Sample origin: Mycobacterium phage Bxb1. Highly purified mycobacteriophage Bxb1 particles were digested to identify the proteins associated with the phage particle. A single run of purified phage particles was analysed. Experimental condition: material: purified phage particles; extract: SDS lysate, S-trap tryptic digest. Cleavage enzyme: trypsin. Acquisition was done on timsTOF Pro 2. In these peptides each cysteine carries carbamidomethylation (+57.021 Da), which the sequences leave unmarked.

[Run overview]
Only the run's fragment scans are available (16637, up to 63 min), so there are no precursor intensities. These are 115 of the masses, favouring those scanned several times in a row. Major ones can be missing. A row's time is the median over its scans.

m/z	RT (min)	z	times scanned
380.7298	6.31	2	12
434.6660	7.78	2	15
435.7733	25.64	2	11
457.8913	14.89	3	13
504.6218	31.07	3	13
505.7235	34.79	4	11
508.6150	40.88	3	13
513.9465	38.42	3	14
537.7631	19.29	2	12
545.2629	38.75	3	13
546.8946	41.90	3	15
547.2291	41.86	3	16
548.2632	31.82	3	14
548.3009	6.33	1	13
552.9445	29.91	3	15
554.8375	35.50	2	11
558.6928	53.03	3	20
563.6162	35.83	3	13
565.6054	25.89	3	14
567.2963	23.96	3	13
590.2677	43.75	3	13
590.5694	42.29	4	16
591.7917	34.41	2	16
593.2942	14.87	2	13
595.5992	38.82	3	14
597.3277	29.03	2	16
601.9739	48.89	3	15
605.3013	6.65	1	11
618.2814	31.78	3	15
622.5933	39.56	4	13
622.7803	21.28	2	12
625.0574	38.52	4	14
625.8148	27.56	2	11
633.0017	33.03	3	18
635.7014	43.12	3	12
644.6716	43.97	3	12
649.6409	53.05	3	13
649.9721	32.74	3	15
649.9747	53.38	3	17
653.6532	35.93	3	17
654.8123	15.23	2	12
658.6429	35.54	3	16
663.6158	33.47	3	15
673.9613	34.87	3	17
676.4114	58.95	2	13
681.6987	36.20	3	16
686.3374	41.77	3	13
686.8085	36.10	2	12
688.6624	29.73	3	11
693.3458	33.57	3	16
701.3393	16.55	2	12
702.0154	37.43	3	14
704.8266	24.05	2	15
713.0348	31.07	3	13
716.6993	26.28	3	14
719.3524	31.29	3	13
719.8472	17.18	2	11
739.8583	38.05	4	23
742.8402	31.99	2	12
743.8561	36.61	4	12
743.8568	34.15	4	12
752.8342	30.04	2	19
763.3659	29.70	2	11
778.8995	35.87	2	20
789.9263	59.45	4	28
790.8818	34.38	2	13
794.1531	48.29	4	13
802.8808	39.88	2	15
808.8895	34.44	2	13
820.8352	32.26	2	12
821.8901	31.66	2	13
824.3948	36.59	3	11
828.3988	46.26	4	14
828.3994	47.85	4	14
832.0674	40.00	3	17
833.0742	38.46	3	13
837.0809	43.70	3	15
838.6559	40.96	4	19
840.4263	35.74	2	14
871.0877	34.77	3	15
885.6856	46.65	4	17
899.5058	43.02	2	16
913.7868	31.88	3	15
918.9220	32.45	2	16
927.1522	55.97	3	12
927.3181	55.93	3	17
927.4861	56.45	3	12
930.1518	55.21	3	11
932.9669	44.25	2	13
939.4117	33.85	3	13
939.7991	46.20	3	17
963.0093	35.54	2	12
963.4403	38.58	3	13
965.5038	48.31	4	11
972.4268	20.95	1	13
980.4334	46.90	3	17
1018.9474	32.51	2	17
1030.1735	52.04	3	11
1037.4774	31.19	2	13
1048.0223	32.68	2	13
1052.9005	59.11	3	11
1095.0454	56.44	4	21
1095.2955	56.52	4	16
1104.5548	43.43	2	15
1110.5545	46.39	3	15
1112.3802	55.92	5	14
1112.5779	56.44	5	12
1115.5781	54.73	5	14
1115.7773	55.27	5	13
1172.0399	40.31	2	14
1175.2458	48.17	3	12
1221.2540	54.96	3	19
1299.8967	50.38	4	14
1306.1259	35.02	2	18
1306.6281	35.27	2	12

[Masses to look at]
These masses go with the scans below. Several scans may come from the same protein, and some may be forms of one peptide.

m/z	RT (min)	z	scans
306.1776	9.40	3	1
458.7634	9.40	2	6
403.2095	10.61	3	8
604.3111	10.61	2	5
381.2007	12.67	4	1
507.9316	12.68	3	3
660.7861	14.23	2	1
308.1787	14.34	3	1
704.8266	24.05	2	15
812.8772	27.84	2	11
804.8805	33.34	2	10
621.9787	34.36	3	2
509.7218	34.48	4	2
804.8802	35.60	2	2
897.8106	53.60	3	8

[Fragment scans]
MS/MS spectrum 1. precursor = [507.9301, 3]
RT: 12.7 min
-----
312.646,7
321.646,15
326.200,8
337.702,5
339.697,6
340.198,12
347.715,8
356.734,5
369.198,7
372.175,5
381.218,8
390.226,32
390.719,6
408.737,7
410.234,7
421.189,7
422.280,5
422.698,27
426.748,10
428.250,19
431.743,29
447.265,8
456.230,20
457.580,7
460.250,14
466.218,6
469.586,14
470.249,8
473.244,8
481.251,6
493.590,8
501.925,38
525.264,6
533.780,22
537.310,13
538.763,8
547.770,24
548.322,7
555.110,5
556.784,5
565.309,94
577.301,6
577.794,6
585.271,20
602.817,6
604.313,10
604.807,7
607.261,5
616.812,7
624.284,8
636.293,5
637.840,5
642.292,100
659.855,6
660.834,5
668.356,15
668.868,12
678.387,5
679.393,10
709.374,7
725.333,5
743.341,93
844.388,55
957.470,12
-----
Peptide: DAKLHITTGESGHR
Conf.: near certain
Other contenders: n/a
Protein: Minor tail protein (23, Q9B098)
Interpreted peaks:
-----
312.646,7 "y6-H2O 2+"
321.646,15 "y6 2+"
326.200,8 "none"
337.702,5 "none"
339.697,6 "b6 2+"
340.198,12 "none"
347.715,8 "none"
356.734,5 "none"
369.198,7 "y3"
372.175,5 "y7 2+"
381.218,8 "b7-H2O 2+"
390.226,32 "b7 2+"
390.719,6 "none"
408.737,7 "none"
410.234,7 "b4-H2O"
421.189,7 "none"
422.280,5 "none"
422.698,27 "y8 2+"
426.748,10 "none"
428.250,19 "b4"
431.743,29 "b8-H2O 2+"
447.265,8 "none"
456.230,20 "y4"
457.580,7 "none"
460.250,14 "b9-H2O 2+"
466.218,6 "none"
469.586,14 "y13 3+"
470.249,8 "none"
473.244,8 "none"
481.251,6 "none"
493.590,8 "none"
501.925,38 "p-H2O 3+"
525.264,6 "b10-NH3 2+"
533.780,22 "b10 2+"
537.310,13 "a5"
538.763,8 "y10-H2O 2+"
547.770,24 "y10 2+"
548.322,7 "none"
555.110,5 "none"
556.784,5 "none"
565.309,94 "b5"
577.301,6 "b11 2+"
577.794,6 "none"
585.271,20 "y5"
602.817,6 "none"
604.313,10 "y11 2+"
604.807,7 "none"
607.261,5 "none"
616.812,7 "none"
624.284,8 "y6-H2O"
636.293,5 "none"
637.840,5 "none"
642.292,100 "y6"
659.855,6 "y12-NH3 2+"
660.834,5 "none"
668.356,15 "y12 2+"
668.868,12 "none"
678.387,5 "b6"
679.393,10 "none"
709.374,7 "none"
725.333,5 "y7-H2O"
743.341,93 "y7"
844.388,55 "y8"
957.470,12 "y9"
-----

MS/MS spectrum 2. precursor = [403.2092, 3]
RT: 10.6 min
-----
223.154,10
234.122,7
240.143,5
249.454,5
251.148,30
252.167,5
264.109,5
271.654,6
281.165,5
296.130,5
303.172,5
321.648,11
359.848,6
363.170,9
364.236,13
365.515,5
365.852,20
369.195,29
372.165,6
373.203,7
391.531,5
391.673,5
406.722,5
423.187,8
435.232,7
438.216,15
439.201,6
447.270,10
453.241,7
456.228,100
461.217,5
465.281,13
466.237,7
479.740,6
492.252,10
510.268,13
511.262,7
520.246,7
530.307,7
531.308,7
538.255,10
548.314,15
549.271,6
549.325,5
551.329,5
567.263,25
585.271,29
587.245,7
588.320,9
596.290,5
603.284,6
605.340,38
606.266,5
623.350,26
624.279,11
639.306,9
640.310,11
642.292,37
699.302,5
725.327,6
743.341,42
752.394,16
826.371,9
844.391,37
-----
Relative to scan 1, the neutral mass is about 314.16 Da lighter. The peaks in common include that scan's y3, y4, y5, y6, y6 2+, y7 and y8. Moved by the same mass: that scan's b5 to 251.148 (b2 here).
Peptide: LHITTGESGHR
Conf.: near certain
Other contenders: n/a
Protein: Minor tail protein (23, Q9B098)
Interpreted peaks:
-----
223.154,10 "a2"
234.122,7 "none"
240.143,5 "none"
249.454,5 "none"
251.148,30 "b2"
252.167,5 "none"
264.109,5 "none"
271.654,6 "none"
281.165,5 "none"
296.130,5 "none"
303.172,5 "b6-H2O 2+"
321.648,11 "y6 2+"
359.848,6 "none"
363.170,9 "y7-H2O 2+"
364.236,13 "b3"
365.515,5 "y10 3+"
365.852,20 "none"
369.195,29 "y3"
372.165,6 "none"
373.203,7 "none"
391.531,5 "none"
391.673,5 "none"
406.722,5 "none"
423.187,8 "none"
435.232,7 "none"
438.216,15 "y4-H2O"
439.201,6 "y4-NH3"
447.270,10 "b4-H2O"
453.241,7 "internal HITT"
456.228,100 "y4"
461.217,5 "none"
465.281,13 "b4"
466.237,7 "none"
479.740,6 "none"
492.252,10 "none"
510.268,13 "none"
511.262,7 "none"
520.246,7 "none"
530.307,7 "none"
531.308,7 "none"
538.255,10 "none"
548.314,15 "b5-H2O"
549.271,6 "none"
549.325,5 "none"
551.329,5 "none"
567.263,25 "y5-H2O"
585.271,29 "y5"
587.245,7 "none"
588.320,9 "none"
596.290,5 "none"
603.284,6 "none"
605.340,38 "b6-H2O"
606.266,5 "none"
623.350,26 "b6"
624.279,11 "y6-H2O"
639.306,9 "none"
640.310,11 "none"
642.292,37 "y6"
699.302,5 "none"
725.327,6 "y7-H2O"
743.341,42 "y7"
752.394,16 "b7"
826.371,9 "y8-H2O"
844.391,37 "y8"
-----

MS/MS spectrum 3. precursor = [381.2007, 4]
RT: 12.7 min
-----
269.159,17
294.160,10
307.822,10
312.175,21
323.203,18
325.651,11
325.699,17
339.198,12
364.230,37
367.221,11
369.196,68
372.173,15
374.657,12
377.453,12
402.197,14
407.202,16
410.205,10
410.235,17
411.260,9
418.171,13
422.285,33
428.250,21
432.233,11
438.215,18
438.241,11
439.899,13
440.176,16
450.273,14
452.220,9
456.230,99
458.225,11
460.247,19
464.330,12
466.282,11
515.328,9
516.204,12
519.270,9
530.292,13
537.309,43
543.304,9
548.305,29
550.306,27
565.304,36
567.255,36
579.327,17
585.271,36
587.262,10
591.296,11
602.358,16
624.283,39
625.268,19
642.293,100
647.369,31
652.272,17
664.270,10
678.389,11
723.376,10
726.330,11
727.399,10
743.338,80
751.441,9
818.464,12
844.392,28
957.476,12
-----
Same neutral mass as scan 1, at another charge and at about the same time. The peaks in common include scan 1's y3, y4, y5, y6, y7, y7 2+, y8 and y9.
Peptide: DAKLHITTGESGHR
Conf.: near certain
Other contenders: n/a
Protein: Minor tail protein (23, Q9B098)
Interpreted peaks:
-----
269.159,17 "none"
294.160,10 "none"
307.822,10 "none"
312.175,21 "y2"
323.203,18 "none"
325.651,11 "none"
325.699,17 "none"
339.198,12 "none"
364.230,37 "internal LHI"
367.221,11 "none"
369.196,68 "y3"
372.173,15 "y7 2+"
374.657,12 "none"
377.453,12 "none"
402.197,14 "none"
407.202,16 "none"
410.205,10 "none"
410.235,17 "b4-H2O"
411.260,9 "none"
418.171,13 "none"
422.285,33 "none"
428.250,21 "b4"
432.233,11 "b8-NH3 2+"
438.215,18 "y4-H2O"
438.241,11 "none"
439.899,13 "none"
440.176,16 "none"
450.273,14 "none"
452.220,9 "none"
456.230,99 "y4"
458.225,11 "none"
460.247,19 "b9-H2O 2+"
464.330,12 "none"
466.282,11 "none"
515.328,9 "none"
516.204,12 "none"
519.270,9 "none"
530.292,13 "none"
537.309,43 "a5"
543.304,9 "none"
548.305,29 "none"
550.306,27 "none"
565.304,36 "b5"
567.255,36 "y5-H2O"
579.327,17 "none"
585.271,36 "y5"
587.262,10 "none"
591.296,11 "none"
602.358,16 "none"
624.283,39 "y6-H2O"
625.268,19 "y6-NH3"
642.293,100 "y6"
647.369,31 "none"
652.272,17 "none"
664.270,10 "none"
678.389,11 "b6"
723.376,10 "none"
726.330,11 "none"
727.399,10 "none"
743.338,80 "y7"
751.441,9 "none"
818.464,12 "none"
844.392,28 "y8"
957.476,12 "y9"
-----

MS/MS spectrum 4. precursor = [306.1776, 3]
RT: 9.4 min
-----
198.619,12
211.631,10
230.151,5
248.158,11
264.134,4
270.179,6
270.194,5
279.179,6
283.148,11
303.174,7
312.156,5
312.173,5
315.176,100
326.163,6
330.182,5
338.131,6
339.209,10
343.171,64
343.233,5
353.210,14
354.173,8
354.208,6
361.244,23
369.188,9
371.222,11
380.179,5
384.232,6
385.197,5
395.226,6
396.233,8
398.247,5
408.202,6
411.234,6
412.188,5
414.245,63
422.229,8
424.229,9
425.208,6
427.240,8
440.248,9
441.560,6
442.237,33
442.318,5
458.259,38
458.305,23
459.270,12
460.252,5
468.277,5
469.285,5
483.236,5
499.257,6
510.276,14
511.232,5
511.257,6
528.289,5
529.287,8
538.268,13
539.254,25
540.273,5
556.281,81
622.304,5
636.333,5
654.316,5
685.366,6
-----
Peptide: GREVNITK
Conf.: very likely
Other contenders: n/a
Protein: Minor tail protein (23, Q9B098)
Interpreted peaks:
-----
198.619,12 "none"
211.631,10 "none"
230.151,5 "y2-H2O"
248.158,11 "y2"
264.134,4 "none"
270.179,6 "none"
270.194,5 "none"
279.179,6 "none"
283.148,11 "none"
303.174,7 "none"
312.156,5 "none"
312.173,5 "none"
315.176,100 "a3"
326.163,6 "none"
330.182,5 "none"
338.131,6 "none"
339.209,10 "none"
343.171,64 "b3"
343.233,5 "y3-H2O"
353.210,14 "none"
354.173,8 "none"
354.208,6 "none"
361.244,23 "y3"
369.188,9 "none"
371.222,11 "none"
380.179,5 "none"
384.232,6 "none"
385.197,5 "none"
395.226,6 "none"
396.233,8 "none"
398.247,5 "none"
408.202,6 "none"
411.234,6 "none"
412.188,5 "none"
414.245,63 "a4"
422.229,8 "none"
424.229,9 "b4-H2O"
425.208,6 "b4-NH3"
427.240,8 "none"
440.248,9 "none"
441.560,6 "none"
442.237,33 "b4"
442.318,5 "none"
458.259,38 "y4-NH3"
458.305,23 "none"
459.270,12 "none"
460.252,5 "none"
468.277,5 "none"
469.285,5 "none"
483.236,5 "none"
499.257,6 "internal REVN"
510.276,14 "none"
511.232,5 "none"
511.257,6 "none"
528.289,5 "a5"
529.287,8 "none"
538.268,13 "b5-H2O"
539.254,25 "b5-NH3"
540.273,5 "none"
556.281,81 "b5"
622.304,5 "none"
636.333,5 "none"
654.316,5 "none"
685.366,6 "none"
-----

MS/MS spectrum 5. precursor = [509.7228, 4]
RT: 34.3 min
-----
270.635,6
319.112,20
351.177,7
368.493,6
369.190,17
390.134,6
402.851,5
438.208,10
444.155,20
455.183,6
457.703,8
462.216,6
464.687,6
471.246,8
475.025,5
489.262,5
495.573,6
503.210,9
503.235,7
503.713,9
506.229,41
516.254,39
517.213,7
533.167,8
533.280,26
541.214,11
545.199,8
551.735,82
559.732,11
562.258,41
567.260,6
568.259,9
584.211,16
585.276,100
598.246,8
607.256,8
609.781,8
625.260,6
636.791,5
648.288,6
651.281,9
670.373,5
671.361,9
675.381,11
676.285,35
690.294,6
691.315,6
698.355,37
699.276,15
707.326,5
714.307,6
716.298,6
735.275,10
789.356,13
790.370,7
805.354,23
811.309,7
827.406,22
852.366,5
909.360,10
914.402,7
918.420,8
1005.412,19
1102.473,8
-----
Peptide: not identified

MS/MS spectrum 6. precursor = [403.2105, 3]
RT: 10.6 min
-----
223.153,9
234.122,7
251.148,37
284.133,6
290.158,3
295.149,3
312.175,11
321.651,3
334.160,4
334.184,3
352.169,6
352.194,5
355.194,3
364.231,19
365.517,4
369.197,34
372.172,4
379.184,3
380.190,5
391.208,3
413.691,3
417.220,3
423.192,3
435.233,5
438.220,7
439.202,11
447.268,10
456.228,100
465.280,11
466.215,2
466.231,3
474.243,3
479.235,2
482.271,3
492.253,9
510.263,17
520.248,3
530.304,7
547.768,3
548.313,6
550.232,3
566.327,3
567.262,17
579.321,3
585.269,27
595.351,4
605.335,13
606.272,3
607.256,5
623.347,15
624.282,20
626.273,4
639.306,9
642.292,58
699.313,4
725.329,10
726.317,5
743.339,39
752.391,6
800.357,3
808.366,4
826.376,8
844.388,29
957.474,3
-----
Same precursor as scan 2 and at about the same time. The peaks in common include that scan's b7, y3, y4, y5, y6, y6 2+, y7 and y8.
Peptide: LHITTGESGHR
Conf.: near certain
Other contenders: n/a
Protein: Minor tail protein (23, Q9B098)
Interpreted peaks:
-----
223.153,9 "a2"
234.122,7 "none"
251.148,37 "b2"
284.133,6 "y5-H2O 2+"
290.158,3 "none"
295.149,3 "y2-NH3"
312.175,11 "y2"
321.651,3 "y6 2+"
334.160,4 "none"
334.184,3 "internal HIT-H2O"
352.169,6 "y3-NH3"
352.194,5 "internal HIT"
355.194,3 "none"
364.231,19 "b3"
365.517,4 "none"
369.197,34 "y3"
372.172,4 "y7 2+"
379.184,3 "none"
380.190,5 "none"
391.208,3 "none"
413.691,3 "y8-H2O 2+"
417.220,3 "none"
423.192,3 "none"
435.233,5 "none"
438.220,7 "y4-H2O"
439.202,11 "y4-NH3"
447.268,10 "b4-H2O"
456.228,100 "y4"
465.280,11 "b4"
466.215,2 "none"
466.231,3 "none"
474.243,3 "none"
479.235,2 "y9 2+"
482.271,3 "none"
492.253,9 "none"
510.263,17 "none"
520.248,3 "none"
530.304,7 "none"
547.768,3 "y10 2+"
548.313,6 "b5-H2O"
550.232,3 "none"
566.327,3 "b5"
567.262,17 "y5-H2O"
579.321,3 "none"
585.269,27 "y5"
595.351,4 "a6"
605.335,13 "b6-H2O"
606.272,3 "none"
607.256,5 "none"
623.347,15 "b6"
624.282,20 "y6-H2O"
626.273,4 "none"
639.306,9 "none"
642.292,58 "y6"
699.313,4 "none"
725.329,10 "y7-H2O"
726.317,5 "y7-NH3"
743.339,39 "y7"
752.391,6 "b7"
800.357,3 "none"
808.366,4 "none"
826.376,8 "y8-H2O"
844.388,29 "y8"
957.474,3 "y9"
-----

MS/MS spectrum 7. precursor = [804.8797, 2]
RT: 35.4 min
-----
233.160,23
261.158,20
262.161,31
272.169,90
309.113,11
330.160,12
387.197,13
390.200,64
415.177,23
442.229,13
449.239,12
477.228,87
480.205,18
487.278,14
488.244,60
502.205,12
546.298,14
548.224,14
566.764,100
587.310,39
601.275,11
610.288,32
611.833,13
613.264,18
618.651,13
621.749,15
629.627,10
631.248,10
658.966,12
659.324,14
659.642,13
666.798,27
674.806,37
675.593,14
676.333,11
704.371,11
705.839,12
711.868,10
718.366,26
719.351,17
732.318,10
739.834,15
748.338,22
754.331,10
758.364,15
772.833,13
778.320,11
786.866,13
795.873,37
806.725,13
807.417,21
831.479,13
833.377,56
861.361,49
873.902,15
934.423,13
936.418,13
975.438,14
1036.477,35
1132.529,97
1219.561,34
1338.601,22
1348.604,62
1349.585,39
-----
Peptide: LFESPTTDMVTDPR
Conf.: near certain
Other contenders: n/a
Protein: Minor tail protein (23, Q9B098)
Interpreted peaks:
-----
233.160,23 "a2"
261.158,20 "b2"
262.161,31 "none"
272.169,90 "y2"
309.113,11 "none"
330.160,12 "none"
387.197,13 "y3"
390.200,64 "b3"
415.177,23 "internal ESPT"
442.229,13 "none"
449.239,12 "a4"
477.228,87 "b4"
480.205,18 "none"
487.278,14 "none"
488.244,60 "y4"
502.205,12 "none"
546.298,14 "none"
548.224,14 "none"
566.764,100 "y10 2+"
587.310,39 "y5"
601.275,11 "y11-H2O 2+"
610.288,32 "y11 2+"
611.833,13 "none"
613.264,18 "none"
618.651,13 "none"
621.749,15 "none"
629.627,10 "none"
631.248,10 "none"
658.966,12 "none"
659.324,14 "none"
659.642,13 "none"
666.798,27 "none"
674.806,37 "y12 2+"
675.593,14 "none"
676.333,11 "none"
704.371,11 "none"
705.839,12 "none"
711.868,10 "none"
718.366,26 "y6"
719.351,17 "none"
732.318,10 "none"
739.834,15 "y13-NH3 2+"
748.338,22 "y13 2+"
754.331,10 "none"
758.364,15 "b7-H2O"
772.833,13 "none"
778.320,11 "none"
786.866,13 "none"
795.873,37 "p-H2O 2+"
806.725,13 "none"
807.417,21 "none"
831.479,13 "none"
833.377,56 "y7"
861.361,49 "none"
873.902,15 "none"
934.423,13 "y8"
936.418,13 "none"
975.438,14 "none"
1036.477,35 "none"
1132.529,97 "y10"
1219.561,34 "y11"
1338.601,22 "none"
1348.604,62 "y12"
1349.585,39 "none"
-----

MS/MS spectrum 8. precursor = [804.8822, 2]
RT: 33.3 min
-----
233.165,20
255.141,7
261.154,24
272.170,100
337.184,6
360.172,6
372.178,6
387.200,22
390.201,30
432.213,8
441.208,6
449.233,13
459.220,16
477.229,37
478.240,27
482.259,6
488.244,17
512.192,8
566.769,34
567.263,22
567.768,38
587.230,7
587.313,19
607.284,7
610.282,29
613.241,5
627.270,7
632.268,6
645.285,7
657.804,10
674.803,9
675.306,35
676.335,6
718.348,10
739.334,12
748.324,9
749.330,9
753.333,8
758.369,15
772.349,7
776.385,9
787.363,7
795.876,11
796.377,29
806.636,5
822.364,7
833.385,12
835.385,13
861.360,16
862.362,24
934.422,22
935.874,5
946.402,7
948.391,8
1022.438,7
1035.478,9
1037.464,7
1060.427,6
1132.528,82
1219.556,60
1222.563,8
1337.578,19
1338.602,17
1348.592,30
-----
Same precursor as scan 7, but 2 min earlier. Shared peaks include that scan's y8, y10, y10 2+, y11, y11 2+, y12, y12 2+ and y13 2+.
Peptide: LFESPTTDMVTDPR
Conf.: near certain
Other contenders: n/a
Protein: Minor tail protein (23, Q9B098)
Interpreted peaks:
-----
233.165,20 "a2"
255.141,7 "y2-NH3"
261.154,24 "b2"
272.170,100 "y2"
337.184,6 "none"
360.172,6 "none"
372.178,6 "none"
387.200,22 "y3"
390.201,30 "b3"
432.213,8 "none"
441.208,6 "none"
449.233,13 "none"
459.220,16 "b4-H2O"
477.229,37 "b4"
478.240,27 "none"
482.259,6 "none"
488.244,17 "y4"
512.192,8 "none"
566.769,34 "y10 2+"
567.263,22 "none"
567.768,38 "none"
587.230,7 "none"
587.313,19 "y5"
607.284,7 "none"
610.282,29 "y11 2+"
613.241,5 "none"
627.270,7 "none"
632.268,6 "none"
645.285,7 "internal PTTDMV"
657.804,10 "none"
674.803,9 "y12 2+"
675.306,35 "none"
676.335,6 "none"
718.348,10 "y6"
739.334,12 "y13-H2O 2+"
748.324,9 "y13 2+"
749.330,9 "none"
753.333,8 "none"
758.369,15 "b7-H2O"
772.349,7 "none"
776.385,9 "b7"
787.363,7 "none"
795.876,11 "p-H2O 2+"
796.377,29 "p-NH3 2+"
806.636,5 "none"
822.364,7 "none"
833.385,12 "y7"
835.385,13 "none"
861.360,16 "none"
862.362,24 "none"
934.422,22 "y8"
935.874,5 "none"
946.402,7 "none"
948.391,8 "none"
1022.438,7 "b9"
1035.478,9 "y9"
1037.464,7 "none"
1060.427,6 "none"
1132.528,82 "y10"
1219.556,60 "y11"
1222.563,8 "b11"
1337.578,19 "b12"
1338.602,17 "none"
1348.592,30 "y12"
-----

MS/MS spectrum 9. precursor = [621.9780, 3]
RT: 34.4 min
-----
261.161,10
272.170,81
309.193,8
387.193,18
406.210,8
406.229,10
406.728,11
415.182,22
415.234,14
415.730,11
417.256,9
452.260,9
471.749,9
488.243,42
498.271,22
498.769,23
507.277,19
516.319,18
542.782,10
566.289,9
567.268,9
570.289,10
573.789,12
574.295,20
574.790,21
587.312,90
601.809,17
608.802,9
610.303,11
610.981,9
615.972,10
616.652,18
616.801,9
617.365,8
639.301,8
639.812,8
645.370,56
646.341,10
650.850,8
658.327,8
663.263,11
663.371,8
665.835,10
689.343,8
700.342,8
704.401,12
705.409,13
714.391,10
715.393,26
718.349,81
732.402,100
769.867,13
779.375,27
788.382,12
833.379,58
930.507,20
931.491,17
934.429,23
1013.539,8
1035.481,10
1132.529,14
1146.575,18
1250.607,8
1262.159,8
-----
Compared with scan 8, this peptide measures about 255.16 Da heavier. The peaks in common include that scan's y3, y4, y5, y6, y7, y8, y9 and y10. Shifted by that mass: that scan's b3 to 645.370 (b5 here), b4 to 732.402 (b6 here).
Peptide: VRLFESPTTDMVTDPR
Conf.: near certain
Other contenders: n/a
Protein: Minor tail protein (23, Q9B098)
Interpreted peaks:
-----
261.161,10 "internal LF"
272.170,81 "y2"
309.193,8 "none"
387.193,18 "y3"
406.210,8 "none"
406.229,10 "b7-H2O 2+"
406.728,11 "none"
415.182,22 "internal ESPT"
415.234,14 "b7 2+"
415.730,11 "none"
417.256,9 "internal RLF"
452.260,9 "none"
471.749,9 "none"
488.243,42 "y4"
498.271,22 "none"
498.769,23 "none"
507.277,19 "b9-H2O 2+"
516.319,18 "none"
542.782,10 "none"
566.289,9 "none"
567.268,9 "none"
570.289,10 "y5-NH3"
573.789,12 "b10 2+"
574.295,20 "none"
574.790,21 "none"
587.312,90 "y5"
601.809,17 "none"
608.802,9 "none"
610.303,11 "none"
610.981,9 "none"
615.972,10 "p-H2O 3+"
616.652,18 "none"
616.801,9 "none"
617.365,8 "none"
639.301,8 "b11 2+"
639.812,8 "none"
645.370,56 "b5"
646.341,10 "none"
650.850,8 "none"
658.327,8 "none"
663.263,11 "none"
663.371,8 "none"
665.835,10 "none"
689.343,8 "none"
700.342,8 "y6-H2O"
704.401,12 "none"
705.409,13 "none"
714.391,10 "b6-H2O"
715.393,26 "none"
718.349,81 "y6"
732.402,100 "b6"
769.867,13 "none"
779.375,27 "none"
788.382,12 "b14-NH3 2+"
833.379,58 "y7"
930.507,20 "b8"
931.491,17 "none"
934.429,23 "y8"
1013.539,8 "b9-H2O"
1035.481,10 "y9"
1132.529,14 "y10"
1146.575,18 "b10"
1250.607,8 "none"
1262.159,8 "none"
-----

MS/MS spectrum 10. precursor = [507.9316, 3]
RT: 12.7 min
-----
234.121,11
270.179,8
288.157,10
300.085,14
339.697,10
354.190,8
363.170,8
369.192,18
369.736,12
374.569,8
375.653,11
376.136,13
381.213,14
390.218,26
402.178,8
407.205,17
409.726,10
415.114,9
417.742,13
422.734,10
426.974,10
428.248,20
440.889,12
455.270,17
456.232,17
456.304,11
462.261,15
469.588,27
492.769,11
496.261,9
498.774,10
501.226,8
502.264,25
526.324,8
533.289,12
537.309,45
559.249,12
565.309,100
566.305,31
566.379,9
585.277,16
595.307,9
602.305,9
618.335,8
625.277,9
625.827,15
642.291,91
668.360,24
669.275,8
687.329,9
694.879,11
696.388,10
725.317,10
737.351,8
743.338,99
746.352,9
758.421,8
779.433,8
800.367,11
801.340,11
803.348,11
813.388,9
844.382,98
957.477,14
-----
The same neutral mass as scan 3, at another charge and at about the same time. Shared peaks include scan 3's b5, y3, y4, y5, y6, y7, y8 and y9.
Peptide: DAKLHITTGESGHR
Conf.: near certain
Other contenders: n/a
Protein: Minor tail protein (23, Q9B098)
Interpreted peaks:
-----
234.121,11 "none"
270.179,8 "none"
288.157,10 "none"
300.085,14 "none"
339.697,10 "b6 2+"
354.190,8 "none"
363.170,8 "y7-H2O 2+"
369.192,18 "y3"
369.736,12 "none"
374.569,8 "none"
375.653,11 "none"
376.136,13 "none"
381.213,14 "b7-H2O 2+"
390.218,26 "b7 2+"
402.178,8 "none"
407.205,17 "none"
409.726,10 "none"
415.114,9 "none"
417.742,13 "none"
422.734,10 "none"
426.974,10 "none"
428.248,20 "b4"
440.889,12 "none"
455.270,17 "none"
456.232,17 "y4"
456.304,11 "none"
462.261,15 "none"
469.588,27 "y13 3+"
492.769,11 "none"
496.261,9 "none"
498.774,10 "none"
501.226,8 "none"
502.264,25 "p-NH3 3+"
526.324,8 "none"
533.289,12 "none"
537.309,45 "a5"
559.249,12 "none"
565.309,100 "b5"
566.305,31 "none"
566.379,9 "none"
585.277,16 "y5"
595.307,9 "y11-H2O 2+"
602.305,9 "none"
618.335,8 "none"
625.277,9 "y6-NH3"
625.827,15 "none"
642.291,91 "y6"
668.360,24 "y12 2+"
669.275,8 "none"
687.329,9 "none"
694.879,11 "y13-H2O 2+"
696.388,10 "none"
725.317,10 "y7-H2O"
737.351,8 "none"
743.338,99 "y7"
746.352,9 "none"
758.421,8 "none"
779.433,8 "b7"
800.367,11 "none"
801.340,11 "none"
803.348,11 "none"
813.388,9 "none"
844.382,98 "y8"
957.477,14 "y9"
-----

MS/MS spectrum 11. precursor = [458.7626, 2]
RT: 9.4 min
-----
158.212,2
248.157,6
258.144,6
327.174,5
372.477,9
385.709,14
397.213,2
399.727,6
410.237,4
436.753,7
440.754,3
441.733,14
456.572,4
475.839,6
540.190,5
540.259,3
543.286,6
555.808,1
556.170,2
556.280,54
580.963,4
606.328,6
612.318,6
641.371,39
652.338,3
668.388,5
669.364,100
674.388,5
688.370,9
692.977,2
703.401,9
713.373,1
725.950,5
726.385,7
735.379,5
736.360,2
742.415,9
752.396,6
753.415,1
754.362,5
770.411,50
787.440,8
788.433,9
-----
Peptide: GREVNITK
Conf.: very likely
Other contenders: n/a
Protein: Minor tail protein (23, Q9B098)
Interpreted peaks:
-----
158.212,2 "none"
248.157,6 "y2"
258.144,6 "none"
327.174,5 "none"
372.477,9 "none"
385.709,14 "b7 2+"
397.213,2 "none"
399.727,6 "none"
410.237,4 "none"
436.753,7 "none"
440.754,3 "none"
441.733,14 "none"
456.572,4 "none"
475.839,6 "none"
540.190,5 "none"
540.259,3 "none"
543.286,6 "none"
555.808,1 "none"
556.170,2 "none"
556.280,54 "b5"
580.963,4 "none"
606.328,6 "none"
612.318,6 "none"
641.371,39 "a6"
652.338,3 "b6-NH3"
668.388,5 "none"
669.364,100 "b6"
674.388,5 "none"
688.370,9 "none"
692.977,2 "none"
703.401,9 "y6"
713.373,1 "none"
725.950,5 "none"
726.385,7 "none"
735.379,5 "none"
736.360,2 "none"
742.415,9 "a7"
752.396,6 "b7-H2O"
753.415,1 "none"
754.362,5 "none"
770.411,50 "b7"
787.440,8 "none"
788.433,9 "none"
-----

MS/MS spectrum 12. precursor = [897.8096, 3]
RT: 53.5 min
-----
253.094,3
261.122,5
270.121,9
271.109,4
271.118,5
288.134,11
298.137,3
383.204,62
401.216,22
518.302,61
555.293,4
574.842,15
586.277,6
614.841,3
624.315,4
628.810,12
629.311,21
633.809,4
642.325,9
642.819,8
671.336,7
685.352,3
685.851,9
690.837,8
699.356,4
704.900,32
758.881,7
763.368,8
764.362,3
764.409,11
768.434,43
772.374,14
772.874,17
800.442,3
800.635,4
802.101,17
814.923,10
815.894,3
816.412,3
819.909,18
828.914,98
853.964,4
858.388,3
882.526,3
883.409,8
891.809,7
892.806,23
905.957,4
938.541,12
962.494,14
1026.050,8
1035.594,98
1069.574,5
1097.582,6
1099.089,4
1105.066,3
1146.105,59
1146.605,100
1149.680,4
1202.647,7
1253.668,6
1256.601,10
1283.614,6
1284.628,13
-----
Peptide: WTLPGSSEKPAEPYIPGLPWLGAPK
Conf.: near certain
Other contenders: n/a
Protein: Minor tail protein (23, Q9B098)
Interpreted peaks:
-----
253.094,3 "none"
261.122,5 "internal PY"
270.121,9 "b2-H2O"
271.109,4 "none"
271.118,5 "none"
288.134,11 "b2"
298.137,3 "internal PAE"
383.204,62 "b3-H2O"
401.216,22 "b3"
518.302,61 "y10 2+"
555.293,4 "b5"
574.842,15 "y11 2+"
586.277,6 "internal PGSSEK"
614.841,3 "none"
624.315,4 "b6-H2O"
628.810,12 "none"
629.311,21 "none"
633.809,4 "b12-NH3 2+"
642.325,9 "b6"
642.819,8 "none"
671.336,7 "internal PAEPYI"
685.352,3 "none"
685.851,9 "none"
690.837,8 "b13 2+"
699.356,4 "none"
704.900,32 "y13 2+"
758.881,7 "none"
763.368,8 "b14-H2O 2+"
764.362,3 "none"
764.409,11 "y22 3+"
768.434,43 "y7"
772.374,14 "b14 2+"
772.874,17 "b14 2+ isotope"
800.442,3 "none"
800.635,4 "none"
802.101,17 "y23 3+"
814.923,10 "none"
815.894,3 "none"
816.412,3 "none"
819.909,18 "b15-H2O 2+"
828.914,98 "b15 2+"
853.964,4 "none"
858.388,3 "b8"
882.526,3 "none"
883.409,8 "none"
891.809,7 "p-H2O 3+"
892.806,23 "none"
905.957,4 "b17 2+"
938.541,12 "y9"
962.494,14 "b18 2+"
1026.050,8 "none"
1035.594,98 "y10"
1069.574,5 "none"
1097.582,6 "y21 2+"
1099.089,4 "none"
1105.066,3 "none"
1146.105,59 "y22 2+"
1146.605,100 "y22 2+ isotope"
1149.680,4 "none"
1202.647,7 "y23 2+"
1253.668,6 "none"
1256.601,10 "none"
1283.614,6 "b12"
1284.628,13 "none"
-----

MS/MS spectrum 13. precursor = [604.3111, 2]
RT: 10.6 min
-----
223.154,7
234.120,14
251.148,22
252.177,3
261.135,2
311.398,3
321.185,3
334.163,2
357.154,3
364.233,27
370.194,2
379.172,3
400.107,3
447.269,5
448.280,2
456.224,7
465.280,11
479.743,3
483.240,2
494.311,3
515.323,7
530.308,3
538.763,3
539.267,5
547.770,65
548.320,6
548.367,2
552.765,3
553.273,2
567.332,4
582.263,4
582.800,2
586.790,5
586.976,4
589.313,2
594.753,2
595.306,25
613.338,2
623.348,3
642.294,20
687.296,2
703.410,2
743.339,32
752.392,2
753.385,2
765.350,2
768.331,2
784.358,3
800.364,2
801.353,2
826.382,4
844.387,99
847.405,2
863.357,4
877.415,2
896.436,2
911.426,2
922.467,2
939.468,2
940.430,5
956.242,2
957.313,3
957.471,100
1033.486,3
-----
Same neutral mass as scan 2, at another charge and at about the same time. Shared peaks include scan 2's b3, b4, b6, b7, y4, y6, y7 and y8.
Peptide: LHITTGESGHR
Conf.: near certain
Other contenders: n/a
Protein: Minor tail protein (23, Q9B098)
Interpreted peaks:
-----
223.154,7 "a2"
234.120,14 "none"
251.148,22 "b2"
252.177,3 "none"
261.135,2 "none"
311.398,3 "none"
321.185,3 "none"
334.163,2 "none"
357.154,3 "none"
364.233,27 "b3"
370.194,2 "none"
379.172,3 "none"
400.107,3 "none"
447.269,5 "b4-H2O"
448.280,2 "none"
456.224,7 "y4"
465.280,11 "b4"
479.743,3 "none"
483.240,2 "none"
494.311,3 "none"
515.323,7 "none"
530.308,3 "none"
538.763,3 "y10-H2O 2+"
539.267,5 "none"
547.770,65 "y10 2+"
548.320,6 "b5-H2O"
548.367,2 "none"
552.765,3 "none"
553.273,2 "none"
567.332,4 "none"
582.263,4 "none"
582.800,2 "none"
586.790,5 "none"
586.976,4 "none"
589.313,2 "none"
594.753,2 "none"
595.306,25 "p-H2O 2+"
613.338,2 "none"
623.348,3 "b6"
642.294,20 "y6"
687.296,2 "none"
703.410,2 "none"
743.339,32 "y7"
752.392,2 "b7"
753.385,2 "none"
765.350,2 "none"
768.331,2 "none"
784.358,3 "none"
800.364,2 "none"
801.353,2 "none"
826.382,4 "y8-H2O"
844.387,99 "y8"
847.405,2 "none"
863.357,4 "none"
877.415,2 "none"
896.436,2 "b9"
911.426,2 "none"
922.467,2 "none"
939.468,2 "y9-H2O"
940.430,5 "none"
956.242,2 "none"
957.313,3 "none"
957.471,100 "y9"
1033.486,3 "none"
-----

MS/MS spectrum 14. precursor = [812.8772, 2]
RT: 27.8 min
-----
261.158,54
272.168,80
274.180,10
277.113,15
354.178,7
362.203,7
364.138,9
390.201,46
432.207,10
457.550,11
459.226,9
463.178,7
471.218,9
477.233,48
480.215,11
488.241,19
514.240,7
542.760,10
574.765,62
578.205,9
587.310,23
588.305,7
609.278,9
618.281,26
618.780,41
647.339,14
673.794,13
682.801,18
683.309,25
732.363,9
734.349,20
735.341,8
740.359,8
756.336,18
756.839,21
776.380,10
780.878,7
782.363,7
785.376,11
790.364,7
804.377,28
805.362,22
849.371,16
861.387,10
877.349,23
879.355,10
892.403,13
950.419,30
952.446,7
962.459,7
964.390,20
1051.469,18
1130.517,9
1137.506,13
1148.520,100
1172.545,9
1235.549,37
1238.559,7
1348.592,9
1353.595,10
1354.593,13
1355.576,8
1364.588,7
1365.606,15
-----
Against scan 8, the neutral mass is about 15.99 Da heavier. Recurring here: scan 8's b2, b3, b4, b7, y2, y4 and y5. Shifted by that mass: scan 8's b11 to 1238.559, b12 to 1353.595, y6 to 734.349, y7 to 849.371, y8 to 950.419.
Peptide: LFESPTTDM[+15.9949]VTDPR
Conf.: near certain
Other contenders: n/a
Protein: Minor tail protein (23, Q9B098)
Interpreted peaks:
-----
261.158,54 "b2"
272.168,80 "y2"
274.180,10 "none"
277.113,15 "none"
354.178,7 "none"
362.203,7 "a3"
364.138,9 "none"
390.201,46 "b3"
432.207,10 "none"
457.550,11 "none"
459.226,9 "b4-H2O"
463.178,7 "none"
471.218,9 "y4-NH3"
477.233,48 "b4"
480.215,11 "none"
488.241,19 "y4"
514.240,7 "none"
542.760,10 "none"
574.765,62 "y10 2+"
578.205,9 "none"
587.310,23 "y5"
588.305,7 "none"
609.278,9 "y11-H2O 2+"
618.281,26 "y11 2+"
618.780,41 "none"
647.339,14 "none"
673.794,13 "y12-H2O 2+"
682.801,18 "y12 2+"
683.309,25 "y12 2+ isotope"
732.363,9 "none"
734.349,20 "y6"
735.341,8 "none"
740.359,8 "none"
756.336,18 "y13 2+"
756.839,21 "y13 2+ isotope"
776.380,10 "b7"
780.878,7 "p-CH4SO 2+"
782.363,7 "none"
785.376,11 "y7-CH4SO"
790.364,7 "none"
804.377,28 "p-NH3 2+"
805.362,22 "none"
849.371,16 "y7"
861.387,10 "none"
877.349,23 "none"
879.355,10 "none"
892.403,13 "none"
950.419,30 "y8"
952.446,7 "none"
962.459,7 "none"
964.390,20 "none"
1051.469,18 "y9"
1130.517,9 "y10-H2O"
1137.506,13 "b10"
1148.520,100 "y10"
1172.545,9 "none"
1235.549,37 "y11"
1238.559,7 "b11"
1348.592,9 "none"
1353.595,10 "b12"
1354.593,13 "b12 isotope"
1355.576,8 "none"
1364.588,7 "y12"
1365.606,15 "none"
-----

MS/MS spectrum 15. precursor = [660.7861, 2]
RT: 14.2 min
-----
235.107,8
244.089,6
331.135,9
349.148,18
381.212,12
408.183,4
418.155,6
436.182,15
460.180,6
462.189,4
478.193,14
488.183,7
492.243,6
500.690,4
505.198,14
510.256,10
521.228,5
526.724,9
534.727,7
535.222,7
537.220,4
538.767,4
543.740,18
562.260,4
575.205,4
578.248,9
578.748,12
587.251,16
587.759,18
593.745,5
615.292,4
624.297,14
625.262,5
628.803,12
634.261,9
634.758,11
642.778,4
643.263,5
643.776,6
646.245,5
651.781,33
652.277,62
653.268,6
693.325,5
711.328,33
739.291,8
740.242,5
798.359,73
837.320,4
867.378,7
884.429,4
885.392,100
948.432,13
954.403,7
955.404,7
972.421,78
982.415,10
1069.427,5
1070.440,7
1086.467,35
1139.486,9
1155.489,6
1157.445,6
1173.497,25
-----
Peptide: FSNSSSSNEFSK
Conf.: near certain
Other contenders: n/a
Protein: Filaggrin-2 (FLG2, Q5D862, Homo sapiens), a common contaminant
Interpreted peaks:
-----
235.107,8 "b2"
244.089,6 "none"
331.135,9 "none"
349.148,18 "b3"
381.212,12 "y3"
408.183,4 "a4"
418.155,6 "internal SSNE"
436.182,15 "b4"
460.180,6 "none"
462.189,4 "none"
478.193,14 "internal SNEF"
488.183,7 "none"
492.243,6 "y4-H2O"
500.690,4 "none"
505.198,14 "b5-H2O"
510.256,10 "y4"
521.228,5 "none"
526.724,9 "none"
534.727,7 "y10-H2O 2+"
535.222,7 "y10-NH3 2+"
537.220,4 "none"
538.767,4 "none"
543.740,18 "y10 2+"
562.260,4 "none"
575.205,4 "none"
578.248,9 "y11-H2O 2+"
578.748,12 "y11-H2O 2+ isotope"
587.251,16 "y11 2+"
587.759,18 "y11 2+ isotope"
593.745,5 "none"
615.292,4 "none"
624.297,14 "y5"
625.262,5 "none"
628.803,12 "none"
634.261,9 "none"
634.758,11 "none"
642.778,4 "none"
643.263,5 "none"
643.776,6 "none"
646.245,5 "none"
651.781,33 "p-H2O 2+"
652.277,62 "p-NH3 2+"
653.268,6 "none"
693.325,5 "none"
711.328,33 "y6"
739.291,8 "none"
740.242,5 "none"
798.359,73 "y7"
837.320,4 "none"
867.378,7 "y8-H2O"
884.429,4 "none"
885.392,100 "y8"
948.432,13 "none"
954.403,7 "none"
955.404,7 "y9-NH3"
972.421,78 "y9"
982.415,10 "none"
1069.427,5 "b10-H2O"
1070.440,7 "none"
1086.467,35 "y10"
1139.486,9 "none"
1155.489,6 "y11-H2O"
1157.445,6 "none"
1173.497,25 "y11"
-----

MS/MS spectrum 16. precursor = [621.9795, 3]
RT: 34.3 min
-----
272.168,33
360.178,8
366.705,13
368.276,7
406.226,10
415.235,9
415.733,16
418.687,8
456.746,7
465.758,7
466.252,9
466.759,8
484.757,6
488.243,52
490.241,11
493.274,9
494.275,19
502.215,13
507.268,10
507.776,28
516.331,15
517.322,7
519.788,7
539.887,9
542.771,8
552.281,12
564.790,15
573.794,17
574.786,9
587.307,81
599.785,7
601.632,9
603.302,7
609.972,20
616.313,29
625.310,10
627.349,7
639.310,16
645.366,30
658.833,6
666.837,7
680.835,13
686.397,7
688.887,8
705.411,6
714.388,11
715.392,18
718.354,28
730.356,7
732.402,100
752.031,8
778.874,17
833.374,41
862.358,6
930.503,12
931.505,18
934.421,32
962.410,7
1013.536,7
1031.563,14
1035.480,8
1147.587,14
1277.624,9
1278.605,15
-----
Same precursor as scan 9 and at about the same time. Recurring here: scan 9's b11 2+, y2, y4, y5, y6, y7, y8 and y9.
Peptide: VRLFESPTTDMVTDPR
Conf.: near certain
Other contenders: n/a
Protein: Minor tail protein (23, Q9B098)
Interpreted peaks:
-----
272.168,33 "y2"
360.178,8 "none"
366.705,13 "b6 2+"
368.276,7 "none"
406.226,10 "b7-H2O 2+"
415.235,9 "b7 2+"
415.733,16 "none"
418.687,8 "none"
456.746,7 "b8-H2O 2+"
465.758,7 "b8 2+"
466.252,9 "none"
466.759,8 "none"
484.757,6 "none"
488.243,52 "y4"
490.241,11 "none"
493.274,9 "none"
494.275,19 "none"
502.215,13 "none"
507.268,10 "b9-H2O 2+"
507.776,28 "b9-NH3 2+"
516.331,15 "b4"
517.322,7 "none"
519.788,7 "none"
539.887,9 "none"
542.771,8 "none"
552.281,12 "none"
564.790,15 "b10-H2O 2+"
573.794,17 "b10 2+"
574.786,9 "none"
587.307,81 "y5"
599.785,7 "none"
601.632,9 "none"
603.302,7 "none"
609.972,20 "none"
616.313,29 "p-NH3 3+"
625.310,10 "none"
627.349,7 "none"
639.310,16 "b11 2+"
645.366,30 "b5"
658.833,6 "none"
666.837,7 "none"
680.835,13 "none"
686.397,7 "none"
688.887,8 "none"
705.411,6 "none"
714.388,11 "b6-H2O"
715.392,18 "none"
718.354,28 "y6"
730.356,7 "b13-H2O 2+"
732.402,100 "b6"
752.031,8 "none"
778.874,17 "none"
833.374,41 "y7"
862.358,6 "none"
930.503,12 "b8"
931.505,18 "none"
934.421,32 "y8"
962.410,7 "none"
1013.536,7 "b9-H2O"
1031.563,14 "b9"
1035.480,8 "y9"
1147.587,14 "none"
1277.624,9 "b11"
1278.605,15 "none"
-----

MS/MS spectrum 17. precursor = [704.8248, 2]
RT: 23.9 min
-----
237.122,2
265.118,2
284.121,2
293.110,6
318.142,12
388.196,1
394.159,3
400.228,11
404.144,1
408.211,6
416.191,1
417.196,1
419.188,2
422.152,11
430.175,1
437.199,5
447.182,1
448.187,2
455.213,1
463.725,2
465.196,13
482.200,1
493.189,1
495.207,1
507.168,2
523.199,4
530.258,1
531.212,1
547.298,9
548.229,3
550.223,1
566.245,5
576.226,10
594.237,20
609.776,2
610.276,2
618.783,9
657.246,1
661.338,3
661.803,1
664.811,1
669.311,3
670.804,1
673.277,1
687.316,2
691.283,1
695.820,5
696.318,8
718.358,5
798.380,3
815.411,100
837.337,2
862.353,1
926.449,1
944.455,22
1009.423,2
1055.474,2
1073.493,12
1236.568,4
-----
Peptide: ATYEEPGNFPGAR
Conf.: near certain
Other contenders: n/a
Protein: Minor tail protein (23, Q9B098)
Interpreted peaks:
-----
237.122,2 "internal TY-CO"
265.118,2 "internal TY"
284.121,2 "internal EPG"
293.110,6 "internal YE"
318.142,12 "b3-H2O"
388.196,1 "none"
394.159,3 "internal TYE"
400.228,11 "y4"
404.144,1 "internal YEE-H2O"
408.211,6 "y8 2+"
416.191,1 "internal PGNF"
417.196,1 "none"
419.188,2 "none"
422.152,11 "internal YEE"
430.175,1 "none"
437.199,5 "a4"
447.182,1 "b4-H2O"
448.187,2 "none"
455.213,1 "none"
463.725,2 "y9-H2O 2+"
465.196,13 "b4"
482.200,1 "none"
493.189,1 "none"
495.207,1 "none"
507.168,2 "none"
523.199,4 "internal TYEE"
530.258,1 "none"
531.212,1 "none"
547.298,9 "y5"
548.229,3 "none"
550.223,1 "none"
566.245,5 "a5"
576.226,10 "b5-H2O"
594.237,20 "b5"
609.776,2 "y11-H2O 2+"
610.276,2 "y11-NH3 2+"
618.783,9 "y11 2+"
657.246,1 "none"
661.338,3 "y6"
661.803,1 "none"
664.811,1 "none"
669.311,3 "y12 2+"
670.804,1 "none"
673.277,1 "b6-H2O"
687.316,2 "none"
691.283,1 "b6"
695.820,5 "p-H2O 2+"
696.318,8 "p-NH3 2+"
718.358,5 "y7"
798.380,3 "y8-NH3"
815.411,100 "y8"
837.337,2 "none"
862.353,1 "b8"
926.449,1 "y9-H2O"
944.455,22 "y9"
1009.423,2 "b9"
1055.474,2 "y10-H2O"
1073.493,12 "y10"
1236.568,4 "y11"
-----

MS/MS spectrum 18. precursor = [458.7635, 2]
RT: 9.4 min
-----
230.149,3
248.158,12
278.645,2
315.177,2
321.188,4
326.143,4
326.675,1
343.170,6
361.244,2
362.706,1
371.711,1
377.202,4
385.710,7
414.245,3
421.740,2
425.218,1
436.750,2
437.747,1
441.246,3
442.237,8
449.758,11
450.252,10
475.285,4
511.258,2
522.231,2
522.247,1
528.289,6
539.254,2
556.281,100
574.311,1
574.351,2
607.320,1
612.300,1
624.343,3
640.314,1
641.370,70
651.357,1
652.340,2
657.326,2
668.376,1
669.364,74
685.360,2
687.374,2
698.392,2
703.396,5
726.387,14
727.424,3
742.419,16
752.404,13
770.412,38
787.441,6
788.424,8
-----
The same neutral mass as scan 4, in a different charge state and at about the same time. Recurring here: that scan's b3, b4, b5, y2 and y3.
Peptide: GREVNITK
Conf.: near certain
Other contenders: n/a
Protein: Minor tail protein (23, Q9B098)
Interpreted peaks:
-----
230.149,3 "y2-H2O"
248.158,12 "y2"
278.645,2 "b5 2+"
315.177,2 "a3"
321.188,4 "none"
326.143,4 "b3-NH3"
326.675,1 "b6-NH3 2+"
343.170,6 "b3"
361.244,2 "y3"
362.706,1 "none"
371.711,1 "none"
377.202,4 "b7-NH3 2+"
385.710,7 "b7 2+"
414.245,3 "a4"
421.740,2 "y7-NH3 2+"
425.218,1 "b4-NH3"
436.750,2 "none"
437.747,1 "none"
441.246,3 "none"
442.237,8 "b4"
449.758,11 "p-H2O 2+"
450.252,10 "p-NH3 2+"
475.285,4 "y4"
511.258,2 "none"
522.231,2 "none"
522.247,1 "none"
528.289,6 "a5"
539.254,2 "b5-NH3"
556.281,100 "b5"
574.311,1 "none"
574.351,2 "y5"
607.320,1 "none"
612.300,1 "none"
624.343,3 "none"
640.314,1 "none"
641.370,70 "a6"
651.357,1 "b6-H2O"
652.340,2 "b6-NH3"
657.326,2 "none"
668.376,1 "none"
669.364,74 "b6"
685.360,2 "none"
687.374,2 "none"
698.392,2 "none"
703.396,5 "y6"
726.387,14 "none"
727.424,3 "none"
742.419,16 "a7"
752.404,13 "b7-H2O"
770.412,38 "b7"
787.441,6 "none"
788.424,8 "none"
-----

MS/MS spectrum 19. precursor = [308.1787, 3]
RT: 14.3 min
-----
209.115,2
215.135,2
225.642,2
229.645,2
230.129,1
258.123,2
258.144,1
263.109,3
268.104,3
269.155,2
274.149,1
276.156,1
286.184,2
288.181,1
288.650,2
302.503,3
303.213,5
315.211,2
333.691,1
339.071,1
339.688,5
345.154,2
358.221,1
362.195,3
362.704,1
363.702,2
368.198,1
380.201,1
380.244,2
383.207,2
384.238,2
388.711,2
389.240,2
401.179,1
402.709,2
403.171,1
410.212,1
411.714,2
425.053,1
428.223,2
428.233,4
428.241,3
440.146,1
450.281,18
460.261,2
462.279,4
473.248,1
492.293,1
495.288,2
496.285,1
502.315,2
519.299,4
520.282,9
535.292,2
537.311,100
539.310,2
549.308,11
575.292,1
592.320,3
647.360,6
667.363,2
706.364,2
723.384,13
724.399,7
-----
Peptide: KAWSFKR
Conf.: very likely
Other contenders: n/a
Protein: Minor tail protein (23, Q9B098)
Interpreted peaks:
-----
209.115,2 "none"
215.135,2 "none"
225.642,2 "y3 2+"
229.645,2 "none"
230.129,1 "internal AW-CO"
258.123,2 "internal AW"
258.144,1 "none"
263.109,3 "none"
268.104,3 "none"
269.155,2 "y4 2+"
274.149,1 "none"
276.156,1 "none"
286.184,2 "y2-NH3"
288.181,1 "none"
288.650,2 "none"
302.503,3 "p-NH3 3+"
303.213,5 "y2"
315.211,2 "none"
333.691,1 "none"
339.071,1 "none"
339.688,5 "none"
345.154,2 "internal AWS"
358.221,1 "a3"
362.195,3 "y5 2+"
362.704,1 "none"
363.702,2 "none"
368.198,1 "none"
380.201,1 "none"
380.244,2 "none"
383.207,2 "none"
384.238,2 "none"
388.711,2 "y6-H2O 2+"
389.240,2 "none"
401.179,1 "none"
402.709,2 "none"
403.171,1 "none"
410.212,1 "none"
411.714,2 "none"
425.053,1 "none"
428.223,2 "none"
428.233,4 "none"
428.241,3 "none"
440.146,1 "none"
450.281,18 "y3"
460.261,2 "none"
462.279,4 "none"
473.248,1 "b4"
492.293,1 "none"
495.288,2 "none"
496.285,1 "none"
502.315,2 "none"
519.299,4 "y4-H2O"
520.282,9 "y4-NH3"
535.292,2 "none"
537.311,100 "y4"
539.310,2 "none"
549.308,11 "none"
575.292,1 "none"
592.320,3 "none"
647.360,6 "none"
667.363,2 "none"
706.364,2 "y5-NH3"
723.384,13 "y5"
724.399,7 "none"
-----

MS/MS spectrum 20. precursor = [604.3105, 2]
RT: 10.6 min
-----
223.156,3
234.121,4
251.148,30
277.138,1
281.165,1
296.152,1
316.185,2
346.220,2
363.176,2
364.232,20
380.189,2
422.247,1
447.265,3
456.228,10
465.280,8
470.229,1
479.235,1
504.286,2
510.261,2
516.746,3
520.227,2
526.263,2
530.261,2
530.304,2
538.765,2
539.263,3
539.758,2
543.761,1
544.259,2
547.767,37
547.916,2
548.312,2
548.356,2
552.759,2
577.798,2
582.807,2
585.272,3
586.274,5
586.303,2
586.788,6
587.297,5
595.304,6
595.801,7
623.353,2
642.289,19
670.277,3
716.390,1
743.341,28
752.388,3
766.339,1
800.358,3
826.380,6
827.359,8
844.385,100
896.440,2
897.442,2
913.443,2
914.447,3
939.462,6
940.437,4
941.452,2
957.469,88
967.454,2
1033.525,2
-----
The same neutral mass as scan 2, in a different charge state and at about the same time. Recurring here: scan 2's b4, b6, b7, y4, y5, y6, y7 and y8.
Peptide: LHITTGESGHR
Conf.: near certain
Other contenders: n/a
Protein: Minor tail protein (23, Q9B098)
Interpreted peaks:
-----
223.156,3 "a2"
234.121,4 "none"
251.148,30 "b2"
277.138,1 "none"
281.165,1 "none"
296.152,1 "none"
316.185,2 "internal ITT"
346.220,2 "b3-H2O"
363.176,2 "none"
364.232,20 "b3"
380.189,2 "none"
422.247,1 "none"
447.265,3 "b4-H2O"
456.228,10 "y4"
465.280,8 "b4"
470.229,1 "y9-H2O 2+"
479.235,1 "y9 2+"
504.286,2 "none"
510.261,2 "none"
516.746,3 "none"
520.227,2 "none"
526.263,2 "none"
530.261,2 "none"
530.304,2 "none"
538.765,2 "y10-H2O 2+"
539.263,3 "none"
539.758,2 "none"
543.761,1 "none"
544.259,2 "none"
547.767,37 "y10 2+"
547.916,2 "none"
548.312,2 "b5-H2O"
548.356,2 "none"
552.759,2 "none"
577.798,2 "none"
582.807,2 "none"
585.272,3 "y5"
586.274,5 "none"
586.303,2 "none"
586.788,6 "none"
587.297,5 "none"
595.304,6 "p-H2O 2+"
595.801,7 "p-NH3 2+"
623.353,2 "b6"
642.289,19 "y6"
670.277,3 "none"
716.390,1 "none"
743.341,28 "y7"
752.388,3 "b7"
766.339,1 "none"
800.358,3 "none"
826.380,6 "y8-H2O"
827.359,8 "y8-NH3"
844.385,100 "y8"
896.440,2 "b9"
897.442,2 "none"
913.443,2 "none"
914.447,3 "none"
939.462,6 "y9-H2O"
940.437,4 "y9-NH3"
941.452,2 "none"
957.469,88 "y9"
967.454,2 "none"
1033.525,2 "none"
-----

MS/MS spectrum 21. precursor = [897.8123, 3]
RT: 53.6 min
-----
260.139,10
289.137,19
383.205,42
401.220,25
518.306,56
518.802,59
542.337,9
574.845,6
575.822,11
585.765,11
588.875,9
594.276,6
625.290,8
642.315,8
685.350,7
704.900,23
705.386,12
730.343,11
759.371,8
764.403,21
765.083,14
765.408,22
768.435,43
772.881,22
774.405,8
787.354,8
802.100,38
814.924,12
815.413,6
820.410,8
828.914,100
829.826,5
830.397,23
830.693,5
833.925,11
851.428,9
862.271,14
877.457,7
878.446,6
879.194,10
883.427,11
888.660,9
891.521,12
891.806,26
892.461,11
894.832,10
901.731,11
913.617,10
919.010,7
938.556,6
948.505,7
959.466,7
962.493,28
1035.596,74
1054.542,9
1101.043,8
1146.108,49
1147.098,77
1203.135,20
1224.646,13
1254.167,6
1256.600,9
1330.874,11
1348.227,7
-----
Same precursor as scan 12 and at about the same time. The peaks in common include scan 12's y9, y10, y10 2+, y11 2+, y13 2+, y22 2+, y22 3+ and y23 3+.
Peptide: WTLPGSSEKPAEPYIPGLPWLGAPK
Conf.: very likely
Other contenders: n/a
Protein: Minor tail protein (23, Q9B098)
Interpreted peaks:
-----
260.139,10 "a2"
289.137,19 "none"
383.205,42 "b3-H2O"
401.220,25 "b3"
518.306,56 "y10 2+"
518.802,59 "none"
542.337,9 "none"
574.845,6 "y11 2+"
575.822,11 "none"
585.765,11 "none"
588.875,9 "none"
594.276,6 "none"
625.290,8 "none"
642.315,8 "b6"
685.350,7 "none"
704.900,23 "y13 2+"
705.386,12 "none"
730.343,11 "none"
759.371,8 "none"
764.403,21 "y22 3+"
765.083,14 "none"
765.408,22 "none"
768.435,43 "y7"
772.881,22 "none"
774.405,8 "none"
787.354,8 "none"
802.100,38 "y23 3+"
814.924,12 "none"
815.413,6 "none"
820.410,8 "b15-NH3 2+"
828.914,100 "b15 2+"
829.826,5 "none"
830.397,23 "none"
830.693,5 "none"
833.925,11 "none"
851.428,9 "none"
862.271,14 "none"
877.457,7 "b16 2+"
878.446,6 "none"
879.194,10 "none"
883.427,11 "none"
888.660,9 "none"
891.521,12 "none"
891.806,26 "p-H2O 3+"
892.461,11 "none"
894.832,10 "none"
901.731,11 "none"
913.617,10 "none"
919.010,7 "none"
938.556,6 "y9"
948.505,7 "none"
959.466,7 "none"
962.493,28 "b18 2+"
1035.596,74 "y10"
1054.542,9 "none"
1101.043,8 "none"
1146.108,49 "y22 2+"
1147.098,77 "none"
1203.135,20 "none"
1224.646,13 "b23 2+"
1254.167,6 "none"
1256.600,9 "none"
1330.874,11 "none"
1348.227,7 "none"
-----

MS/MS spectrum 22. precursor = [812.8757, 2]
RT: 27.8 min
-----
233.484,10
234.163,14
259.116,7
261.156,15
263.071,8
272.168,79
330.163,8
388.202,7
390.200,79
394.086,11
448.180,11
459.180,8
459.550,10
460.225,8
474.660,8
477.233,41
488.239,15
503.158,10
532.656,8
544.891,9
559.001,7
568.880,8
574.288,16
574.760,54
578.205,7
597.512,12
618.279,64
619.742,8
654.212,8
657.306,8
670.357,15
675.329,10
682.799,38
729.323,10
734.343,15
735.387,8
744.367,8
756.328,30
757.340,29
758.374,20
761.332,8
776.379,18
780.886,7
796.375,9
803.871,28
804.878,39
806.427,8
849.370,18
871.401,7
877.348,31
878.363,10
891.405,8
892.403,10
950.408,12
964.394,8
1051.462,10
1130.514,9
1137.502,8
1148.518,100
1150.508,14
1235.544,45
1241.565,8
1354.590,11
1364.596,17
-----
Same precursor as scan 14 and at about the same time. Shared peaks include that scan's y9, y10, y10 2+, y11, y11 2+, y12, y12 2+ and y13 2+.
Peptide: LFESPTTDM[+15.9949]VTDPR
Conf.: near certain
Other contenders: n/a
Protein: Minor tail protein (23, Q9B098)
Interpreted peaks:
-----
233.484,10 "none"
234.163,14 "none"
259.116,7 "none"
261.156,15 "b2"
263.071,8 "none"
272.168,79 "y2"
330.163,8 "none"
388.202,7 "none"
390.200,79 "b3"
394.086,11 "none"
448.180,11 "none"
459.180,8 "none"
459.550,10 "none"
460.225,8 "none"
474.660,8 "none"
477.233,41 "b4"
488.239,15 "y4"
503.158,10 "none"
532.656,8 "none"
544.891,9 "none"
559.001,7 "none"
568.880,8 "none"
574.288,16 "b5"
574.760,54 "y10 2+"
578.205,7 "none"
597.512,12 "none"
618.279,64 "y11 2+"
619.742,8 "none"
654.212,8 "none"
657.306,8 "b6-H2O"
670.357,15 "none"
675.329,10 "b6"
682.799,38 "y12 2+"
729.323,10 "none"
734.343,15 "y6"
735.387,8 "none"
744.367,8 "none"
756.328,30 "y13 2+"
757.340,29 "none"
758.374,20 "b7-H2O"
761.332,8 "none"
776.379,18 "b7"
780.886,7 "none"
796.375,9 "none"
803.871,28 "p-H2O 2+"
804.878,39 "none"
806.427,8 "none"
849.370,18 "y7"
871.401,7 "none"
877.348,31 "none"
878.363,10 "none"
891.405,8 "b8"
892.403,10 "none"
950.408,12 "y8"
964.394,8 "none"
1051.462,10 "y9"
1130.514,9 "y10-H2O"
1137.502,8 "b10"
1148.518,100 "y10"
1150.508,14 "none"
1235.544,45 "y11"
1241.565,8 "none"
1354.590,11 "none"
1364.596,17 "y12"
-----

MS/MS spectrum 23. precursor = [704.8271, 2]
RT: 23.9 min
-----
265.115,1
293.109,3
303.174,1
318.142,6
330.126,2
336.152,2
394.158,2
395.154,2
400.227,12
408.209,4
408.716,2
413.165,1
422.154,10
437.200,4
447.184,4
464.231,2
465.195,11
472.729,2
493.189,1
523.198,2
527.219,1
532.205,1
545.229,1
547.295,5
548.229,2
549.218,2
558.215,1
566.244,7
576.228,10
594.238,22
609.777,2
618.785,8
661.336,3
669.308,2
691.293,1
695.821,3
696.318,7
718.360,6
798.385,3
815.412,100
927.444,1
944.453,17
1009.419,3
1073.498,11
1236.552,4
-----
The same precursor as scan 17 and at about the same time. The peaks in common include scan 17's y7, y8, y8 2+, y9, y10, y11, y11 2+ and y12 2+.
Peptide: ATYEEPGNFPGAR
Conf.: near certain
Other contenders: n/a
Protein: Minor tail protein (23, Q9B098)
Interpreted peaks:
-----
265.115,1 "internal TY"
293.109,3 "internal YE"
303.174,1 "y3"
318.142,6 "b3-H2O"
330.126,2 "none"
336.152,2 "b3"
394.158,2 "internal TYE"
395.154,2 "none"
400.227,12 "y4"
408.209,4 "y8 2+"
408.716,2 "none"
413.165,1 "internal EEPG"
422.154,10 "internal YEE"
437.200,4 "a4"
447.184,4 "b4-H2O"
464.231,2 "none"
465.195,11 "b4"
472.729,2 "y9 2+"
493.189,1 "none"
523.198,2 "internal TYEE"
527.219,1 "none"
532.205,1 "none"
545.229,1 "none"
547.295,5 "y5"
548.229,2 "none"
549.218,2 "none"
558.215,1 "none"
566.244,7 "a5"
576.228,10 "b5-H2O"
594.238,22 "b5"
609.777,2 "y11-H2O 2+"
618.785,8 "y11 2+"
661.336,3 "y6"
669.308,2 "y12 2+"
691.293,1 "b6"
695.821,3 "p-H2O 2+"
696.318,7 "p-NH3 2+"
718.360,6 "y7"
798.385,3 "y8-NH3"
815.412,100 "y8"
927.444,1 "none"
944.453,17 "y9"
1009.419,3 "b9"
1073.498,11 "y10"
1236.552,4 "y11"
-----

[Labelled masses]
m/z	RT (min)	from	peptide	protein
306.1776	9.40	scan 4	GREVNITK	Minor tail protein (Q9B098)
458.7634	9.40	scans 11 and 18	GREVNITK	Minor tail protein (Q9B098)
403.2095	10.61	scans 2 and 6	LHITTGESGHR	Minor tail protein (Q9B098)
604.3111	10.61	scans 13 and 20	LHITTGESGHR	Minor tail protein (Q9B098)
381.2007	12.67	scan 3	DAKLHITTGESGHR	Minor tail protein (Q9B098)
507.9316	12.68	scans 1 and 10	DAKLHITTGESGHR	Minor tail protein (Q9B098)
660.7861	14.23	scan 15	FSNSSSSNEFSK	FLG2 of Homo sapiens, a contaminant
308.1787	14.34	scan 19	KAWSFKR	Minor tail protein (Q9B098)
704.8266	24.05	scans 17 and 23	ATYEEPGNFPGAR	Minor tail protein (Q9B098)
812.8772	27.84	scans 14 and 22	LFESPTTDM[+15.9949]VTDPR	Minor tail protein (Q9B098)
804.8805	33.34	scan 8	LFESPTTDMVTDPR	Minor tail protein (Q9B098)
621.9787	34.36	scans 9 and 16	VRLFESPTTDMVTDPR	Minor tail protein (Q9B098)
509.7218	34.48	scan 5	unlabelled	-
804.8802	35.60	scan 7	LFESPTTDMVTDPR	Minor tail protein (Q9B098)
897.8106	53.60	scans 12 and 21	WTLPGSSEKPAEPYIPGLPWLGAPK	Minor tail protein (Q9B098)

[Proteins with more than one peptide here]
- Scans 1, 2, 3, 4, 6, 7, 8, 9, 10, 11, 12, 13, 14, 16, 17, 18, 19, 20, 21, 22 and 23: 8 peptides of Minor tail protein (23, Q9B098). These scans cover residues 47-59, 94-114, 118-141 and 205-229 of its 685 residues.